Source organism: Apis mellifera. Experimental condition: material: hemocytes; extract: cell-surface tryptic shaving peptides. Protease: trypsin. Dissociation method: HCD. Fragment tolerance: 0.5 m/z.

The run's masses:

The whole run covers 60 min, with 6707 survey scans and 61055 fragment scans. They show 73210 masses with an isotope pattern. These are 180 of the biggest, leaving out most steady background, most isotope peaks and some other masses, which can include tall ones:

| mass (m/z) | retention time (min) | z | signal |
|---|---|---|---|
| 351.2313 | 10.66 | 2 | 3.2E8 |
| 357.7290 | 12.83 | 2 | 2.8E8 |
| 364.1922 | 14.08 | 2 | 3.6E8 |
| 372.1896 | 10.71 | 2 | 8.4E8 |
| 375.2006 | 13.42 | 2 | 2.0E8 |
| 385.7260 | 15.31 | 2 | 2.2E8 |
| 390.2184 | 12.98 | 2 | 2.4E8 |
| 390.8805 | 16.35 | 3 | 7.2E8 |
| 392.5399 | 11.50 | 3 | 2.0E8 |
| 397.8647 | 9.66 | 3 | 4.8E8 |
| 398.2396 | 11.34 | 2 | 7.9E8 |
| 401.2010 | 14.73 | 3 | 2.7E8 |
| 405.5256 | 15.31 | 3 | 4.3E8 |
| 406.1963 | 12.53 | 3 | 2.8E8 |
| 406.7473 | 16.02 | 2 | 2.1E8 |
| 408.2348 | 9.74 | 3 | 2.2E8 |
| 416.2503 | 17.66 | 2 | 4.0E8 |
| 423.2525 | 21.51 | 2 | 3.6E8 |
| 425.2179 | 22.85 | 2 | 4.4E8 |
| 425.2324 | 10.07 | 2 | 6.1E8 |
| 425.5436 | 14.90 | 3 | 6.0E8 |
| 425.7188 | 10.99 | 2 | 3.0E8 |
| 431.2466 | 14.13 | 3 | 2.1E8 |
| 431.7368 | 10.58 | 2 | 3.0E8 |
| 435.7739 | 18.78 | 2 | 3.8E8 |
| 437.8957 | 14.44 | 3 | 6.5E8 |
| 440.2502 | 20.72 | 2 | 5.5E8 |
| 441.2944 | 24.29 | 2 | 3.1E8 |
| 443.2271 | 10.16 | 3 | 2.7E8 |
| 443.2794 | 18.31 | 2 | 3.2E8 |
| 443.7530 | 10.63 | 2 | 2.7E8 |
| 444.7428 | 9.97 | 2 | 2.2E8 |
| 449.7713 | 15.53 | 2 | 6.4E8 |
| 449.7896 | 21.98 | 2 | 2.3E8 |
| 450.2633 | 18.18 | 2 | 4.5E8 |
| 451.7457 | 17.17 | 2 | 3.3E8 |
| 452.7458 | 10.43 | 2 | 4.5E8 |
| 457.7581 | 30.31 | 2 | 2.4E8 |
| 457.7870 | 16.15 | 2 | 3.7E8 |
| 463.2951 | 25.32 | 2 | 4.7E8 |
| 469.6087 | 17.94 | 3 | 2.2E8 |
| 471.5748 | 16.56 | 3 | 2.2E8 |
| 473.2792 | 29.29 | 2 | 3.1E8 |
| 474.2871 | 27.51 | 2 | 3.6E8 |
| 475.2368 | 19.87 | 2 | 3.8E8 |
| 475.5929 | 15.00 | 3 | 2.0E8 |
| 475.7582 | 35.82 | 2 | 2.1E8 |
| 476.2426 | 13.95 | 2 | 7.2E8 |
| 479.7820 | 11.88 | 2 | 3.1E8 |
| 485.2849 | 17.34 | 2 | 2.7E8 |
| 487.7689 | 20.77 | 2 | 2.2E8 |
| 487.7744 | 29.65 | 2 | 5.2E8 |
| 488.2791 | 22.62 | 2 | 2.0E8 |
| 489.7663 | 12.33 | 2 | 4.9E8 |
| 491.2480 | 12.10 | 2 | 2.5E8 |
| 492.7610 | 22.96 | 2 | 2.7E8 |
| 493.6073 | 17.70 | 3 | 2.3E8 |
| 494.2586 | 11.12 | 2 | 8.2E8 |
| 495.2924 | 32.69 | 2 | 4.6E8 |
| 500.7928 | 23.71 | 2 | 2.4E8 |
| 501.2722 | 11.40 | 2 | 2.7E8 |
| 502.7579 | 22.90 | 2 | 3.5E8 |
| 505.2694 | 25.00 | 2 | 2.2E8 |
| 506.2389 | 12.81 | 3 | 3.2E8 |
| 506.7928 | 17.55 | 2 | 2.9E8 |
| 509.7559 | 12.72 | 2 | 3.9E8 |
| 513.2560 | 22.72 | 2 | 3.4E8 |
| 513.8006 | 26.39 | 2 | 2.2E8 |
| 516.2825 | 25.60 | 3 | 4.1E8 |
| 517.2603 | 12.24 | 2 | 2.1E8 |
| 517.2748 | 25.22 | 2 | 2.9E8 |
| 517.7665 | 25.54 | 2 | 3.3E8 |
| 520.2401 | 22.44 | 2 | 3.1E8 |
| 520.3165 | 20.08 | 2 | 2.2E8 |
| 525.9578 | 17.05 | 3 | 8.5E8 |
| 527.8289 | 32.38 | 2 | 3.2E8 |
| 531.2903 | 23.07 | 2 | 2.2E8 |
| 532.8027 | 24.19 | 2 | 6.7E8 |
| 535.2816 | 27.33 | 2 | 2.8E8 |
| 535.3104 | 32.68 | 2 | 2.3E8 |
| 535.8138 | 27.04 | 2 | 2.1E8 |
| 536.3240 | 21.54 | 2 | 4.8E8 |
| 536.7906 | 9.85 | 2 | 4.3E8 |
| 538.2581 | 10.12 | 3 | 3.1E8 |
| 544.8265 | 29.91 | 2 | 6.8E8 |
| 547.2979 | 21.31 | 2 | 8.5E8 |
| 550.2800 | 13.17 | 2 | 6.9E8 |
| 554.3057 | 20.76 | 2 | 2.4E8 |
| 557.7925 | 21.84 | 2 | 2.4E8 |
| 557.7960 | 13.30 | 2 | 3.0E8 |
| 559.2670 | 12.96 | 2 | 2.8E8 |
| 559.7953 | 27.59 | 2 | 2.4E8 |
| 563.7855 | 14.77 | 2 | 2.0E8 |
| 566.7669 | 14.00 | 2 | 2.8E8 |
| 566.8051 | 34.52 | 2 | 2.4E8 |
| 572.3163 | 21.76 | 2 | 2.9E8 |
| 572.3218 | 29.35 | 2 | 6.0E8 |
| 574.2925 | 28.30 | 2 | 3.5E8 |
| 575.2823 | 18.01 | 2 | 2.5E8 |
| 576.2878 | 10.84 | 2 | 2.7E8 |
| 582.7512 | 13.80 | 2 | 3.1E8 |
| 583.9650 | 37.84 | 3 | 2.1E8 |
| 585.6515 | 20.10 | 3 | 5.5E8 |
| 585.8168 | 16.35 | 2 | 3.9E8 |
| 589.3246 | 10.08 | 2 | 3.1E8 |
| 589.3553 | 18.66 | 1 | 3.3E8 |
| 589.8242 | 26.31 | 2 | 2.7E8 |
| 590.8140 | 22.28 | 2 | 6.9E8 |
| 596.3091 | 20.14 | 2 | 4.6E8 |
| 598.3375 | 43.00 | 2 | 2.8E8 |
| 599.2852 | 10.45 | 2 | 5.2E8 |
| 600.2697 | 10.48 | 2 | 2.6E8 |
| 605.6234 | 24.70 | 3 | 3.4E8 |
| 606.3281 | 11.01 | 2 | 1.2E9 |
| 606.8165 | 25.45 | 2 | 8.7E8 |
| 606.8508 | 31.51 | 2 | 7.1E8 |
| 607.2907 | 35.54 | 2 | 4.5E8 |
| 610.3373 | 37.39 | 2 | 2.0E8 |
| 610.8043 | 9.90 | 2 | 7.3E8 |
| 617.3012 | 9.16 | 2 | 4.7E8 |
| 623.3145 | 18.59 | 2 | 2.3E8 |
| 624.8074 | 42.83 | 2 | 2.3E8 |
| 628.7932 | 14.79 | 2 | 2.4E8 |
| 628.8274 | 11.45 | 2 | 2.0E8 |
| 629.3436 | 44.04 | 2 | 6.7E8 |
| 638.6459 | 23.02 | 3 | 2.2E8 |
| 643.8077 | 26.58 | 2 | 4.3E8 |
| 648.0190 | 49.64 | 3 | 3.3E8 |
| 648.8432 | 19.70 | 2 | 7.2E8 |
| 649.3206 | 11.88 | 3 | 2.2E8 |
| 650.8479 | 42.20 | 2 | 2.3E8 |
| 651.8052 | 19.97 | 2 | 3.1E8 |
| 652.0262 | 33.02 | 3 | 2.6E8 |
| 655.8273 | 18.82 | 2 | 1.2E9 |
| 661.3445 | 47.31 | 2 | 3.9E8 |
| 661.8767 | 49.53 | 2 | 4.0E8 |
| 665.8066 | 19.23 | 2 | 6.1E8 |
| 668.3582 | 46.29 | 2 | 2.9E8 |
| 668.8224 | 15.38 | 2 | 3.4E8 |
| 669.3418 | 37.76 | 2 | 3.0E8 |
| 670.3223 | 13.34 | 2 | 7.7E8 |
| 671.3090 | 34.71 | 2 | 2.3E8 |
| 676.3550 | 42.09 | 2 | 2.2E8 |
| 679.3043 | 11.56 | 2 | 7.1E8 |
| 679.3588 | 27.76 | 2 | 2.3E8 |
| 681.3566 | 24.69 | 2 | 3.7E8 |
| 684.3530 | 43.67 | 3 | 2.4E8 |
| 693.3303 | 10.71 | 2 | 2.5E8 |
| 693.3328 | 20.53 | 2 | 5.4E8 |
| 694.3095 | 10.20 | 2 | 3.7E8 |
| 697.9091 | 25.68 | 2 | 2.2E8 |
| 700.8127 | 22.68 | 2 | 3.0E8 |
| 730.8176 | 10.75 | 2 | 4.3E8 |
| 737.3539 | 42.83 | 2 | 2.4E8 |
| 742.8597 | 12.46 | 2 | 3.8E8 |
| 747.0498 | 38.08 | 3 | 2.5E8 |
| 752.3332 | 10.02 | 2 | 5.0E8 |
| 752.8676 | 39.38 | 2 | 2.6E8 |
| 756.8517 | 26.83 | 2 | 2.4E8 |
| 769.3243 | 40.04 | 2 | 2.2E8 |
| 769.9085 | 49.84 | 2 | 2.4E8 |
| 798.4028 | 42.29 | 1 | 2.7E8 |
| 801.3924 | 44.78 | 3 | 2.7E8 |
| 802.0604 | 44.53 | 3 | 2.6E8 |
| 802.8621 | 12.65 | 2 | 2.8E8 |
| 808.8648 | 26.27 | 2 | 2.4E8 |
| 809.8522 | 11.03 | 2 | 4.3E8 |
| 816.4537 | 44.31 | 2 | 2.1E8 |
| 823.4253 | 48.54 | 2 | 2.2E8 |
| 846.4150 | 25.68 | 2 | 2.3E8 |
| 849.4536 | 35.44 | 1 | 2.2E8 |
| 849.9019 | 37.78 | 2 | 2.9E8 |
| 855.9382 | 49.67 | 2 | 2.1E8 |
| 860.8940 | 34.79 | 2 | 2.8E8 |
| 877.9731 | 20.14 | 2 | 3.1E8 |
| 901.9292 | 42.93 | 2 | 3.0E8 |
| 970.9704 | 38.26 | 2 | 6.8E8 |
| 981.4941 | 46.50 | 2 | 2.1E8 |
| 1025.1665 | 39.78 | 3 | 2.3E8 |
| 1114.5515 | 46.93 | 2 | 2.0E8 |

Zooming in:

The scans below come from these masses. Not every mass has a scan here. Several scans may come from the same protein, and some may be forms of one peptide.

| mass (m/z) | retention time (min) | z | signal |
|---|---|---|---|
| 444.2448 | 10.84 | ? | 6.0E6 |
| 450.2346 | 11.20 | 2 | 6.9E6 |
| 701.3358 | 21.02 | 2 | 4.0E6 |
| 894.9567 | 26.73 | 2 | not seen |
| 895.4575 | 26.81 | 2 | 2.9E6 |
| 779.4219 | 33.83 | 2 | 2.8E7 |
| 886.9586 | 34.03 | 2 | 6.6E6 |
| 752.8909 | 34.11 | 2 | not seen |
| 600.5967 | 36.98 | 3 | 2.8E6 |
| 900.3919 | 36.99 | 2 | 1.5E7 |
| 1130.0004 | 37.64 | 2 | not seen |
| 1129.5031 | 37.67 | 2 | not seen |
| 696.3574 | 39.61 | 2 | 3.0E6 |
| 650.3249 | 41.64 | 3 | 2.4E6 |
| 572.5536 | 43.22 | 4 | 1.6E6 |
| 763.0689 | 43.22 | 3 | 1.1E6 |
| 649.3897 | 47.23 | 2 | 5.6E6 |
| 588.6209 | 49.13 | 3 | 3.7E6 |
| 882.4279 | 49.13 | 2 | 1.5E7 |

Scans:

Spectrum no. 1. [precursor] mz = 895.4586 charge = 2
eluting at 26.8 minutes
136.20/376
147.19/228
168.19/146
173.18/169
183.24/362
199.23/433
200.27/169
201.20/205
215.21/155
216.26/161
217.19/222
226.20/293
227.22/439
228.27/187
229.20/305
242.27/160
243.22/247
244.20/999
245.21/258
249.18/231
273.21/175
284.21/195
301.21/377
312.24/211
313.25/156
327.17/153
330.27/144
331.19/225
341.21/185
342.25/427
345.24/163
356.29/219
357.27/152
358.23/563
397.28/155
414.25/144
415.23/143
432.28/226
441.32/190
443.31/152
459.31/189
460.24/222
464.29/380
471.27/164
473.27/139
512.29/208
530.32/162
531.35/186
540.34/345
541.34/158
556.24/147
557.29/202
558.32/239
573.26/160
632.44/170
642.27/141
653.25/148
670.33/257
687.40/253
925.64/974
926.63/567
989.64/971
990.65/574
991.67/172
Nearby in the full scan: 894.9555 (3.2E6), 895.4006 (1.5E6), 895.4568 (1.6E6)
Sequence: ISENENIPIM[+15.9949]TVSTPK selected as M+1 0.99
Source protein: DNA ligase 1 (550914, A0A7M7R9R4)
Ion assignments: y1 = 147.19; y2 = 244.20; y3 = 345.24; y4 = 432.28; y5 = 531.35; y6 = 632.44; y9 = 989.64; b2 = 201.20; b3 = 330.27; b5 = 573.26; b6 = 687.40; y2-H2O = 226.20; y2-NH3 = 227.22; y4-H2O = 414.25; b2-H2O = 183.24; b3-H2O = 312.24; b5-NH3 = 556.24; b6-NH3 = 670.33; a2 = 173.18; y9 isotope = 990.65

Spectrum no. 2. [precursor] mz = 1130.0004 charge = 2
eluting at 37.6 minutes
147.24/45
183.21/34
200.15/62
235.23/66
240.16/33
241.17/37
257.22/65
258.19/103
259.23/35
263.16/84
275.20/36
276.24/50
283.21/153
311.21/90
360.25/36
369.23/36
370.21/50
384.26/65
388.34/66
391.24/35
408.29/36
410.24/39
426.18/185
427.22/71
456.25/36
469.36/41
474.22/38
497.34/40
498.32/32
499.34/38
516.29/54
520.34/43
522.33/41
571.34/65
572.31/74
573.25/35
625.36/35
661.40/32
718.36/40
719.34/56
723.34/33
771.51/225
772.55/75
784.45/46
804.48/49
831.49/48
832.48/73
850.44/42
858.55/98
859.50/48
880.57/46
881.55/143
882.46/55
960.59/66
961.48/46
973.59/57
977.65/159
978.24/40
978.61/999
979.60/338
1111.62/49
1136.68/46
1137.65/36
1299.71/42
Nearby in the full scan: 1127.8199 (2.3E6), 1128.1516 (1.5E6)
Sequence: YFDFQEEYYDSPGTQLQK selected as M+1 0.98
Source protein: Arp2/3 complex 34 kDa subunit (551784, A0A7M7R879)
Ion assignments: y1 = 147.24; y2 = 275.20; y3 = 388.34; y4 = 516.29; y7 = 771.51; y8 = 858.55; y9 = 973.59; y10 = 1136.68; y11 = 1299.71; b2 = 311.21; b3 = 426.18; y2-H2O = 257.22; y2-NH3 = 258.19; y4-NH3 = 499.34; b3-H2O = 408.29; a2 = 283.21; b3 isotope = 427.22; y7 isotope = 772.55; y8 isotope = 859.50; y10 isotope = 1137.65

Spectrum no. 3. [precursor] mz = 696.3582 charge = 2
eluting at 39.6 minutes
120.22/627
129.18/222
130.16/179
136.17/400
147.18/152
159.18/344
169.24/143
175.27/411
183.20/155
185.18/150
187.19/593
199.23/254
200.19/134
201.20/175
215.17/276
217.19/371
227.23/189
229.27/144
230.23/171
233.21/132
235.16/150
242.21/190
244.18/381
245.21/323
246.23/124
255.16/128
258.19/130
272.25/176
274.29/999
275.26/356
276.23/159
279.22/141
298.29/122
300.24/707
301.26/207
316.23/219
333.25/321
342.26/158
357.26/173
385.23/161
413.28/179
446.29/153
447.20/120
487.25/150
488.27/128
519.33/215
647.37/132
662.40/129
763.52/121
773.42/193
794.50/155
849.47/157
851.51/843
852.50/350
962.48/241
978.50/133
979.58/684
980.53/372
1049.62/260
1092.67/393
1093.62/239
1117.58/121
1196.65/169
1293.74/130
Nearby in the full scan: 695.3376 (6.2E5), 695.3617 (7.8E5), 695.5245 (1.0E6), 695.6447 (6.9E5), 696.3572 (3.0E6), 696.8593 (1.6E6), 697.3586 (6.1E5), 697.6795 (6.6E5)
Sequence: DAIIQGFQWGTR 0.99
Source protein: 116 kDa U5 small nuclear ribonucleoprotein component (410414, A0A7M7R7N9)
Ion assignments: y1 = 175.27; y2 = 276.23; y3 = 333.25; y4 = 519.33; y5 = 647.37; y6 = 794.50; y7 = 851.51; y8 = 979.58; y9 = 1092.67; b2 = 187.19; b3 = 300.24; b4 = 413.28; y3-NH3 = 316.23; b2-H2O = 169.24; a3 = 272.25; imm. F = 120.22; y7 isotope = 852.50; y8 isotope = 980.53; y9 isotope = 1093.62

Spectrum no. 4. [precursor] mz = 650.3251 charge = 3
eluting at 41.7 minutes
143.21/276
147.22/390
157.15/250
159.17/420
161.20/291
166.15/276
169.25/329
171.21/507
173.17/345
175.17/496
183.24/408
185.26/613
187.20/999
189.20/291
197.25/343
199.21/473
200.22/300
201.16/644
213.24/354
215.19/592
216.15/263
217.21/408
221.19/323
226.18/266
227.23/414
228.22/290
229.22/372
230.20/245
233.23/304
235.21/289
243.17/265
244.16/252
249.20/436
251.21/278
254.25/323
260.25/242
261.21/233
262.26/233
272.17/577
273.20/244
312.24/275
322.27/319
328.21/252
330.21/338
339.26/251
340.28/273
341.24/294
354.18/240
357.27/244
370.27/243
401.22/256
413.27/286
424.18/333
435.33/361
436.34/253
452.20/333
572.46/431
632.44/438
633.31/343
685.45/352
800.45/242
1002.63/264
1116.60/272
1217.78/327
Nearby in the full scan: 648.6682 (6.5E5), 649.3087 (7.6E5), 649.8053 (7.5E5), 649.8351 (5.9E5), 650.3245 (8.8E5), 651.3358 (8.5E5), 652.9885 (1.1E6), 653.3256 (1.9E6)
Sequence: TSTITDLTNSDDLHIFR 0.99
Source protein: 116 kDa U5 small nuclear ribonucleoprotein component (410414, A0A7M7R7N9)
Ion assignments: y1 = 175.17; y2 = 322.27; y3 = 435.33; y4 = 572.46; y5 = 685.45; y6 = 800.45; y8 = 1002.63; y9 = 1116.60; y10 = 1217.78; b2 = 189.20; y1-H2O = 157.15; b3-H2O = 272.17; a2 = 161.20

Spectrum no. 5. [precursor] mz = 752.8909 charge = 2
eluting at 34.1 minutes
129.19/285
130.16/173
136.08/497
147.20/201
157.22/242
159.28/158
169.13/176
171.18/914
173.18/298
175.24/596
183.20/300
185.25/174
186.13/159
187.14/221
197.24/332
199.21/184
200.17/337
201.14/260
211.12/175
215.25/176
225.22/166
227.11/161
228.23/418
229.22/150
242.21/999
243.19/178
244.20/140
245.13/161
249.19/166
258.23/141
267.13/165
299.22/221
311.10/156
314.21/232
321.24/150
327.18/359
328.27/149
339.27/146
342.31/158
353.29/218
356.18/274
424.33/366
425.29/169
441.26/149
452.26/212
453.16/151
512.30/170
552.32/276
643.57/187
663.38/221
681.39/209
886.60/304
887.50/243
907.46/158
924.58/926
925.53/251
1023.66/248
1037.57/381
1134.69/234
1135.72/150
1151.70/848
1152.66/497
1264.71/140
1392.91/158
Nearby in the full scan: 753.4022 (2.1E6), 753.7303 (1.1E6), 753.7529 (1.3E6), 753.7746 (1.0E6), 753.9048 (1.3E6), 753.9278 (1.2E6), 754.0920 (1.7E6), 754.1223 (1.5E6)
Sequence: [-17.0265]-QLQEHGADELLIR 0.90
Source protein: Arp2/3 complex 34 kDa subunit (551784, A0A7M7R879)
Ion assignments: y1 = 175.24; y5 = 643.57; y8 = 886.60; y9 = 1023.66; y9++ = 512.30; y10 = 1152.66; b2 = 225.22; b3 = 353.29; y1-H2O = 157.22; y10-H2O = 1134.69; a2 = 197.24; y10-H2O isotope = 1135.72

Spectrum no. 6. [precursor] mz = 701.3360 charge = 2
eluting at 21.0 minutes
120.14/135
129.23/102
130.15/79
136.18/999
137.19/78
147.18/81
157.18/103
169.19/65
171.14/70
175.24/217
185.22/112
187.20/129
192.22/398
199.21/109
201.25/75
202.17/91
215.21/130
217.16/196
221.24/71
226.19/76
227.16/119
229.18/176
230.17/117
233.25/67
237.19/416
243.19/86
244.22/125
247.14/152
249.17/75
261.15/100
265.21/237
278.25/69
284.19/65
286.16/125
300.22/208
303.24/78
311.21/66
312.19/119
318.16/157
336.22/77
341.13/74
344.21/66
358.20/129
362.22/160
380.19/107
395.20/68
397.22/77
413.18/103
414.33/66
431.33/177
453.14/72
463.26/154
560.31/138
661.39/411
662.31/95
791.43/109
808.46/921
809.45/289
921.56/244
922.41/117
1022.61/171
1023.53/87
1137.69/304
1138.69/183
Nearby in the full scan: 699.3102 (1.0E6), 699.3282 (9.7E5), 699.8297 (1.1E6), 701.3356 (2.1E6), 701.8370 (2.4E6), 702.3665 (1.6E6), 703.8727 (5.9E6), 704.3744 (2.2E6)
Sequence: YTDTLFTEQQR 0.99
Source protein: 116 kDa U5 small nuclear ribonucleoprotein component (410414, A0A7M7R7N9)
Ion assignments: y1 = 175.24; y2 = 303.24; y3 = 431.33; y4 = 560.31; y5 = 661.39; y6 = 808.46; y7 = 921.56; y8 = 1022.61; y9 = 1137.69; b2 = 265.21; b3 = 380.19; y1-H2O = 157.18; y2-NH3 = 286.16; y6-NH3 = 791.43; b2-H2O = 247.14; b3-H2O = 362.22; b4-H2O = 463.26; a2 = 237.19; imm. F = 120.14; y5 isotope = 662.31; y6 isotope = 809.45; y7 isotope = 922.41; y8 isotope = 1023.53; y9 isotope = 1138.69

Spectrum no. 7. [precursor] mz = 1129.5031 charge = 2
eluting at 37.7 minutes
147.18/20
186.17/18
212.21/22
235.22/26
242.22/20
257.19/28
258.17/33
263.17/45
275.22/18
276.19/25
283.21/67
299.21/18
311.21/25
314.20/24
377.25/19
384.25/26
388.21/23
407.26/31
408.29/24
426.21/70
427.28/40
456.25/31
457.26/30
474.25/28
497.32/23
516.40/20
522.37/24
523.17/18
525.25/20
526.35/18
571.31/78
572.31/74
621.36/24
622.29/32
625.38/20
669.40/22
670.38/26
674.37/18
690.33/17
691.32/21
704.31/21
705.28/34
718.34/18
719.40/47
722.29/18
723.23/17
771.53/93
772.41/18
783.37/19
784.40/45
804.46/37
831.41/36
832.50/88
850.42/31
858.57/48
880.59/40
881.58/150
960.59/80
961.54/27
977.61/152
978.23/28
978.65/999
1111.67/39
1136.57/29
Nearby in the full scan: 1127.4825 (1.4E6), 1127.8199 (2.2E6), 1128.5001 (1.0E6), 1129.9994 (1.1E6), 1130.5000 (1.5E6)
Sequence: YFDFQEEYYDSPGTQLQK 0.90
Source protein: Arp2/3 complex 34 kDa subunit (551784, A0A7M7R879)
Ion assignments: y1 = 147.18; y2 = 275.22; y3 = 388.21; y4 = 516.40; y7 = 771.53; y8 = 858.57; y10 = 1136.57; b2 = 311.21; b3 = 426.21; y2-H2O = 257.19; y2-NH3 = 258.17; a2 = 283.21; y7 isotope = 772.41

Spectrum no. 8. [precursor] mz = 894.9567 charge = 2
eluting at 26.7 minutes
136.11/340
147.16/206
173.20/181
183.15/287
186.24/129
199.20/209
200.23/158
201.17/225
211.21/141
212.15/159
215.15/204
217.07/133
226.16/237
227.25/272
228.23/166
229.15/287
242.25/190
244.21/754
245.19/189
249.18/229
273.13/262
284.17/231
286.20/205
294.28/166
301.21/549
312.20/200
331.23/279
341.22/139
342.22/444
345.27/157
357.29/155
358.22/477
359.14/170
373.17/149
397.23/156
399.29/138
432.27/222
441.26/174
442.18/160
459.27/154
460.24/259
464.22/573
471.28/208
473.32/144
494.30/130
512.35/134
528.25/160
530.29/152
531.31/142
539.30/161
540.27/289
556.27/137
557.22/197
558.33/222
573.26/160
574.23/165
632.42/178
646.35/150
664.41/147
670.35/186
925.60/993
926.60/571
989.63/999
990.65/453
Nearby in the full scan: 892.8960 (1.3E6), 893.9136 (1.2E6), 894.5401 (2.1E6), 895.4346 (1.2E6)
Sequence: ISENENIPIM[+15.9949]TVSTPK 0.99
Source protein: DNA ligase 1 (550914, A0A7M7R9R4)
Ion assignments: y1 = 147.16; y2 = 244.21; y3 = 345.27; y4 = 432.27; y6 = 632.42; y9 = 989.63; b2 = 201.17; b5 = 573.26; y2-H2O = 226.16; y2-NH3 = 227.25; b2-H2O = 183.15; b3-H2O = 312.20; b5-NH3 = 556.27; b6-NH3 = 670.35; a2 = 173.20; y9 isotope = 990.65

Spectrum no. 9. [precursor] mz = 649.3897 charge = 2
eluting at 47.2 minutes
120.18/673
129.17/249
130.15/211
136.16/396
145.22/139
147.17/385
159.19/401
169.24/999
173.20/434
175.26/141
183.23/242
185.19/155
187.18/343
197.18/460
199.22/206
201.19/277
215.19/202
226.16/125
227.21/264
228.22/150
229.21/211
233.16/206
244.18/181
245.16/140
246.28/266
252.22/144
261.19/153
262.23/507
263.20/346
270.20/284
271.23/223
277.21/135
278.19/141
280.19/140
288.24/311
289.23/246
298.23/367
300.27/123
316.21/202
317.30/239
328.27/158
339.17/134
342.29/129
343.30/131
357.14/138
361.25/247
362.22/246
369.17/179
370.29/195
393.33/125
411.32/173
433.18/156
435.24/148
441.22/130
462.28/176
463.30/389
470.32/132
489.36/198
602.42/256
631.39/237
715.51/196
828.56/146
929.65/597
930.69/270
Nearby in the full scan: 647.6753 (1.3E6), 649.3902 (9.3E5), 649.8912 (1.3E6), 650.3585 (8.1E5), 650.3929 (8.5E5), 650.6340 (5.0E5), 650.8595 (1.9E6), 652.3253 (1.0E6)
Sequence: ATPVTLLLQDVK 0.99
Source protein: 116 kDa U5 small nuclear ribonucleoprotein component (410414, A0A7M7R7N9)
Ion assignments: y1 = 147.17; y2 = 246.28; y3 = 361.25; y4 = 489.36; y5 = 602.42; y6 = 715.51; y7 = 828.56; y8 = 929.65; b2 = 173.20; b3 = 270.20; b4 = 369.17; b5 = 470.32; y1-H2O = 129.17; y2-NH3 = 229.21; y3-H2O = 343.30; b3-H2O = 252.22; a2 = 145.22; y8 isotope = 930.69

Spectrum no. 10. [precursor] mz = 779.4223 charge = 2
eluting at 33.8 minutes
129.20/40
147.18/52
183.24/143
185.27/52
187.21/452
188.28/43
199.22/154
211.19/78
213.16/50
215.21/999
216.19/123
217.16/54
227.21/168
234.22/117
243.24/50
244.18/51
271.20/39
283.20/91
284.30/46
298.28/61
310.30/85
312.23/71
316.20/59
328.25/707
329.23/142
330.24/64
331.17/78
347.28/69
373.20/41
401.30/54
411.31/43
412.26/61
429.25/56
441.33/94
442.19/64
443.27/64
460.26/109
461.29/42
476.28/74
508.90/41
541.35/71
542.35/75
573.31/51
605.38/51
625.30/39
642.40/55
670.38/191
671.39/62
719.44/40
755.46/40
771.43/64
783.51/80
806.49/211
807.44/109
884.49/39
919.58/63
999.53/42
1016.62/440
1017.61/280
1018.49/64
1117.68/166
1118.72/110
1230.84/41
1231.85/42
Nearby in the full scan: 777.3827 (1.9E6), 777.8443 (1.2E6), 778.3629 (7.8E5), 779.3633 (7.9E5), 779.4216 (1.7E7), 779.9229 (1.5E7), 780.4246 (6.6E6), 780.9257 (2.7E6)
Sequence: DVILTPISNEEISK 0.99
Source protein: DNA ligase 1 (550914, A0A7M7R9R4)
Ion assignments: y1 = 147.18; y2 = 234.22; y3 = 347.28; y4 = 476.28; y5 = 605.38; y6 = 719.44; y7 = 806.49; y8 = 919.58; y8++ = 460.26; y9 = 1016.62; y9++ = 508.90; y10 = 1117.68; y11 = 1230.84; b2 = 215.21; b3 = 328.25; b4 = 441.33; b5 = 542.35; y1-H2O = 129.20; y9-NH3 = 999.53; b3-H2O = 310.30; a2 = 187.21; y7 isotope = 807.44; y9 isotope = 1017.61; y10 isotope = 1118.72

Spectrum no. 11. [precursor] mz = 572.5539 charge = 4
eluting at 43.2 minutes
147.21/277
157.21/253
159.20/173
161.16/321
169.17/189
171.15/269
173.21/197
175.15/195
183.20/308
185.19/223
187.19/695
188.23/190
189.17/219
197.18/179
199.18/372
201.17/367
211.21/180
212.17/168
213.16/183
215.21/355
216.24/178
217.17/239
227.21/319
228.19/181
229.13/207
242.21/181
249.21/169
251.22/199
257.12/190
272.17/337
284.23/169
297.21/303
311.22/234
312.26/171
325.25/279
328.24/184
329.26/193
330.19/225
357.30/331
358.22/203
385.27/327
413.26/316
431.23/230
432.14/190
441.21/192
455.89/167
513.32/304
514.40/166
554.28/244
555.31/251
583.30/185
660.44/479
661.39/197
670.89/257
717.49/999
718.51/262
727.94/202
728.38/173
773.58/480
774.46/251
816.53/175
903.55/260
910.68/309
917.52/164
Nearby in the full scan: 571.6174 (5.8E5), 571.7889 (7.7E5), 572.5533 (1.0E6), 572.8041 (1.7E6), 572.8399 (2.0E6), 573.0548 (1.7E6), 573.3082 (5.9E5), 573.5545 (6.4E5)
Against scan 4, this peptide measures about 338.23 Da heavier. Shared peaks include that scan's b2. Moved by the same mass: scan 4's y1 to 513.32 (y4 here), y2 to 660.44 (y5 here), y3 to 773.58 (y6 here), y4 to 910.68 (y7 here).
Sequence: TSTITDLTNSDDLHIFRPLK 0.90
Source protein: 116 kDa U5 small nuclear ribonucleoprotein component (410414, A0A7M7R7N9)
Ion assignments: y1 = 147.21; y3 = 357.30; y4 = 513.32; y5 = 660.44; y6 = 773.58; y7 = 910.68; y7++ = 455.89; y11++ = 670.89; y12++ = 727.94; b2 = 189.17; y2-H2O = 242.21; b2-H2O = 171.15; b3-H2O = 272.17; b4-H2O = 385.27; a2 = 161.16; y5 isotope = 661.39; y6 isotope = 774.46

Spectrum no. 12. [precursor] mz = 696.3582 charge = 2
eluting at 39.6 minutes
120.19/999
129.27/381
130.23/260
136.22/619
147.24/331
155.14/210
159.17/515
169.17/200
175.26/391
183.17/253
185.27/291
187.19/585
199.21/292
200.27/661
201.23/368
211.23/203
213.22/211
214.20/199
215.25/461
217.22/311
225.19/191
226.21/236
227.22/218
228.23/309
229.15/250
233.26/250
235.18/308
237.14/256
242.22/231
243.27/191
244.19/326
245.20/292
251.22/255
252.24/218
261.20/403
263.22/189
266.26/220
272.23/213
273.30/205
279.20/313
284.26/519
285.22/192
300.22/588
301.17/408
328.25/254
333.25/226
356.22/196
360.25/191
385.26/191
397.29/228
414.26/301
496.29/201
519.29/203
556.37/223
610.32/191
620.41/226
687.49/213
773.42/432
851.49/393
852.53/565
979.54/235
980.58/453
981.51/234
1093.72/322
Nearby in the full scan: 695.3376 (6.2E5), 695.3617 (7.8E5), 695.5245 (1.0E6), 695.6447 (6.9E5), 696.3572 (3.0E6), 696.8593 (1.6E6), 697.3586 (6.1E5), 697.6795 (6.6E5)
The same precursor as scan 3 and at about the same time. The peaks in common include scan 3's b2, b3, y1, y3, y4, y7 and y8.
Sequence: DAIIQGFQWGTR 0.90
Source protein: 116 kDa U5 small nuclear ribonucleoprotein component (410414, A0A7M7R7N9)
Ion assignments: y1 = 175.26; y3 = 333.25; y4 = 519.29; y7 = 851.49; y8 = 979.54; b2 = 187.19; b3 = 300.22; b2-H2O = 169.17; a3 = 272.23; a4 = 385.26; p-H2O++ = 687.49; imm. F = 120.19

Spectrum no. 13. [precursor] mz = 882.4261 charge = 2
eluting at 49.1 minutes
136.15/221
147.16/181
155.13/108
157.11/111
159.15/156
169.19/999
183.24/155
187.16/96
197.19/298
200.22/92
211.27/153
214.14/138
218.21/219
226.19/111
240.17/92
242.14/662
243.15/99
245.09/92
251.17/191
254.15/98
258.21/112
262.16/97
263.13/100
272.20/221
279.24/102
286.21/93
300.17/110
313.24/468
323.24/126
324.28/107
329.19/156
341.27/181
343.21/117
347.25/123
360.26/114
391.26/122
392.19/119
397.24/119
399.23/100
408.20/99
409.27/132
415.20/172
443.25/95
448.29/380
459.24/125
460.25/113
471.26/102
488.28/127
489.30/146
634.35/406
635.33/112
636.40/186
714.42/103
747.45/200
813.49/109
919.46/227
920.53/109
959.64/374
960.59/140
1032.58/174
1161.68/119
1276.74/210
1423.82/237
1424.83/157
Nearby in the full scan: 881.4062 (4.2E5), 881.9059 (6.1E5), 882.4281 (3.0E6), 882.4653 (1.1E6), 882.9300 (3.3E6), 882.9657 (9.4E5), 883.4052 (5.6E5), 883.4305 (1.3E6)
Sequence: SGPVFDELGDIWTEAK 0.99
Source protein: DNA ligase 1 (550914, A0A7M7R9R4)
Ion assignments: y1 = 147.16; y2 = 218.21; y3 = 347.25; y4 = 448.29; y5 = 634.35; y6 = 747.45; y8 = 919.46; y9 = 1032.58; y10 = 1161.68; y11 = 1276.74; y12 = 1423.82; b3 = 242.14; b4 = 341.27; b5 = 488.28; y2-H2O = 200.22; y3-H2O = 329.19; b4-H2O = 323.24; b7-H2O = 714.42; a3 = 214.14; a4 = 313.24; imm. W = 159.15; y5 isotope = 635.33; y8 isotope = 920.53; y12 isotope = 1424.83

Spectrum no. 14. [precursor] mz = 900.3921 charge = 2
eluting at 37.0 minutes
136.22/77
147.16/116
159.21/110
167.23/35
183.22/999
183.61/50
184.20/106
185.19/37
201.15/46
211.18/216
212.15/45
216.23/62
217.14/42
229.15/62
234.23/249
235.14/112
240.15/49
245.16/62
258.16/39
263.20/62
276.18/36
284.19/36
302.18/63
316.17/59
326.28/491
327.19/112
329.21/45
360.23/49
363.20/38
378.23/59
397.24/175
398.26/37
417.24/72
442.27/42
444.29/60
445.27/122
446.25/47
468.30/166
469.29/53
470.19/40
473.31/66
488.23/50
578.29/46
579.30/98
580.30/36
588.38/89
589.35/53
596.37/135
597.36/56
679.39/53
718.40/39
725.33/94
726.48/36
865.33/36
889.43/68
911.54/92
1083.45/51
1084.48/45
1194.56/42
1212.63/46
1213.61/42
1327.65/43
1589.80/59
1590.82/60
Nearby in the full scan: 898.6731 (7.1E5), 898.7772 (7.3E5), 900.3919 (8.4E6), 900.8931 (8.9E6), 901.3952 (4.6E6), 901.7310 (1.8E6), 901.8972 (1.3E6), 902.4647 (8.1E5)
Sequence: PIDFDEGDWEQAYSK 0.99
Source protein: DNA ligase 1 (550914, A0A7M7R9R4)
Ion assignments: y1 = 147.16; y2 = 234.23; y3 = 397.24; y4 = 468.30; y5 = 596.37; y6 = 725.33; y7 = 911.54; y9 = 1083.45; y10 = 1212.63; y11 = 1327.65; y13 = 1589.80; b2 = 211.18; b3 = 326.28; b4 = 473.31; b5 = 588.38; b8 = 889.43; y2-H2O = 216.23; y5-H2O = 578.29; y5-NH3 = 579.30; y10-H2O = 1194.56; a2 = 183.22; a4 = 445.27; imm. Y = 136.22; imm. W = 159.21; y3 isotope = 398.26; y4 isotope = 469.29; y5-NH3 isotope = 580.30; y5 isotope = 597.36; y6 isotope = 726.48; y10 isotope = 1213.61; y13 isotope = 1590.82

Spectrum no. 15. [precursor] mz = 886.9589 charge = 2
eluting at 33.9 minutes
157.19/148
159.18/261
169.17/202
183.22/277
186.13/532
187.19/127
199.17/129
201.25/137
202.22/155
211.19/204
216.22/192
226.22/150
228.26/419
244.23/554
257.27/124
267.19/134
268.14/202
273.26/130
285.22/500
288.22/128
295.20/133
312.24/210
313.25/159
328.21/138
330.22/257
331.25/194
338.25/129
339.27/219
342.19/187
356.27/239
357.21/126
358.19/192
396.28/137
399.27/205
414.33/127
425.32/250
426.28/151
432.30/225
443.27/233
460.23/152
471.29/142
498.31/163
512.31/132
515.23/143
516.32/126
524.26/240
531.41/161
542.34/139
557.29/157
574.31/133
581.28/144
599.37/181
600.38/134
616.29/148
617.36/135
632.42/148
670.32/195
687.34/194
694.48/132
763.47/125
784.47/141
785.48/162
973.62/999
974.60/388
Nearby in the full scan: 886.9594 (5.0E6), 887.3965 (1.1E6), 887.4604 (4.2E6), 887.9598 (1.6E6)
Relative to scan 8, the neutral mass is about 16.00 Da lighter. Shared peaks include scan 8's b2, y2, y4 and y6. Moved by the same mass: scan 8's y9 to 973.62.
Sequence: ISENENIPIMTVSTPK 0.99
Source protein: DNA ligase 1 (550914, A0A7M7R9R4)
Ion assignments: y2 = 244.23; y4 = 432.30; y5 = 531.41; y6 = 632.42; y7 = 763.47; y9 = 973.62; b2 = 201.25; b3 = 330.22; b6 = 687.34; y2-H2O = 226.22; y3-NH3 = 328.21; y4-H2O = 414.33; b2-H2O = 183.22; b3-H2O = 312.24; b6-NH3 = 670.32; y9 isotope = 974.60

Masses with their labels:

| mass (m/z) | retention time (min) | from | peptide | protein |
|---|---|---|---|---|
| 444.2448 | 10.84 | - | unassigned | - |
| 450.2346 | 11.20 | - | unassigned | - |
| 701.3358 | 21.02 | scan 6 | YTDTLFTEQQR | 116 kDa U5 small nuclear ribonucleoprotein component (A0A7M7R7N9) |
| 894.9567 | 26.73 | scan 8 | ISENENIPIM[+15.9949]TVSTPK | DNA ligase 1 (A0A7M7R9R4) |
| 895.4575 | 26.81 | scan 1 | ISENENIPIM[+15.9949]TVSTPK selected as M+1 | DNA ligase 1 (A0A7M7R9R4) |
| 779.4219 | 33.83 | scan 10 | DVILTPISNEEISK | DNA ligase 1 (A0A7M7R9R4) |
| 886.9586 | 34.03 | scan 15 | ISENENIPIMTVSTPK | DNA ligase 1 (A0A7M7R9R4) |
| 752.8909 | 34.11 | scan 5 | [-17.0265]-QLQEHGADELLIR | Arp2/3 complex 34 kDa subunit (A0A7M7R879) |
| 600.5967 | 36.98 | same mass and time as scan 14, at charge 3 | PIDFDEGDWEQAYSK | DNA ligase 1 (A0A7M7R9R4) |
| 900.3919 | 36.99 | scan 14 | PIDFDEGDWEQAYSK | DNA ligase 1 (A0A7M7R9R4) |
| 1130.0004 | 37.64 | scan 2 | YFDFQEEYYDSPGTQLQK selected as M+1 | Arp2/3 complex 34 kDa subunit (A0A7M7R879) |
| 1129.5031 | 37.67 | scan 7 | YFDFQEEYYDSPGTQLQK | Arp2/3 complex 34 kDa subunit (A0A7M7R879) |
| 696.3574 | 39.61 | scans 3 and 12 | DAIIQGFQWGTR | 116 kDa U5 small nuclear ribonucleoprotein component (A0A7M7R7N9) |
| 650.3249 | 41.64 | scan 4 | TSTITDLTNSDDLHIFR | 116 kDa U5 small nuclear ribonucleoprotein component (A0A7M7R7N9) |
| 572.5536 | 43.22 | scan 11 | TSTITDLTNSDDLHIFRPLK | 116 kDa U5 small nuclear ribonucleoprotein component (A0A7M7R7N9) |
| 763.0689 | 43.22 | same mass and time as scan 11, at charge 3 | TSTITDLTNSDDLHIFRPLK | 116 kDa U5 small nuclear ribonucleoprotein component (A0A7M7R7N9) |
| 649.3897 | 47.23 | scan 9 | ATPVTLLLQDVK | 116 kDa U5 small nuclear ribonucleoprotein component (A0A7M7R7N9) |
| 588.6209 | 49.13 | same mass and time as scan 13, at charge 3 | SGPVFDELGDIWTEAK | DNA ligase 1 (A0A7M7R9R4) |
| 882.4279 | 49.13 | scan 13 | SGPVFDELGDIWTEAK | DNA ligase 1 (A0A7M7R9R4) |

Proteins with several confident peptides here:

- Scans 1, 8, 10, 13, 14 and 15: 4 peptides of DNA ligase 1 (550914, A0A7M7R9R4). These scans cover residues 150-164, 226-239, 270-285 and 323-338 of its 351 residues.
- Scans 2, 5 and 7: 2 peptides of Arp2/3 complex 34 kDa subunit (551784, A0A7M7R879). These scans cover residues 66-78 and 128-145 of its 306 residues.
- Scans 3, 4, 6, 9, 11 and 12: 5 peptides of 116 kDa U5 small nuclear ribonucleoprotein component (410414, A0A7M7R7N9). These scans cover residues 174-184, 190-201, 570-589 and 772-783 of its 980 residues.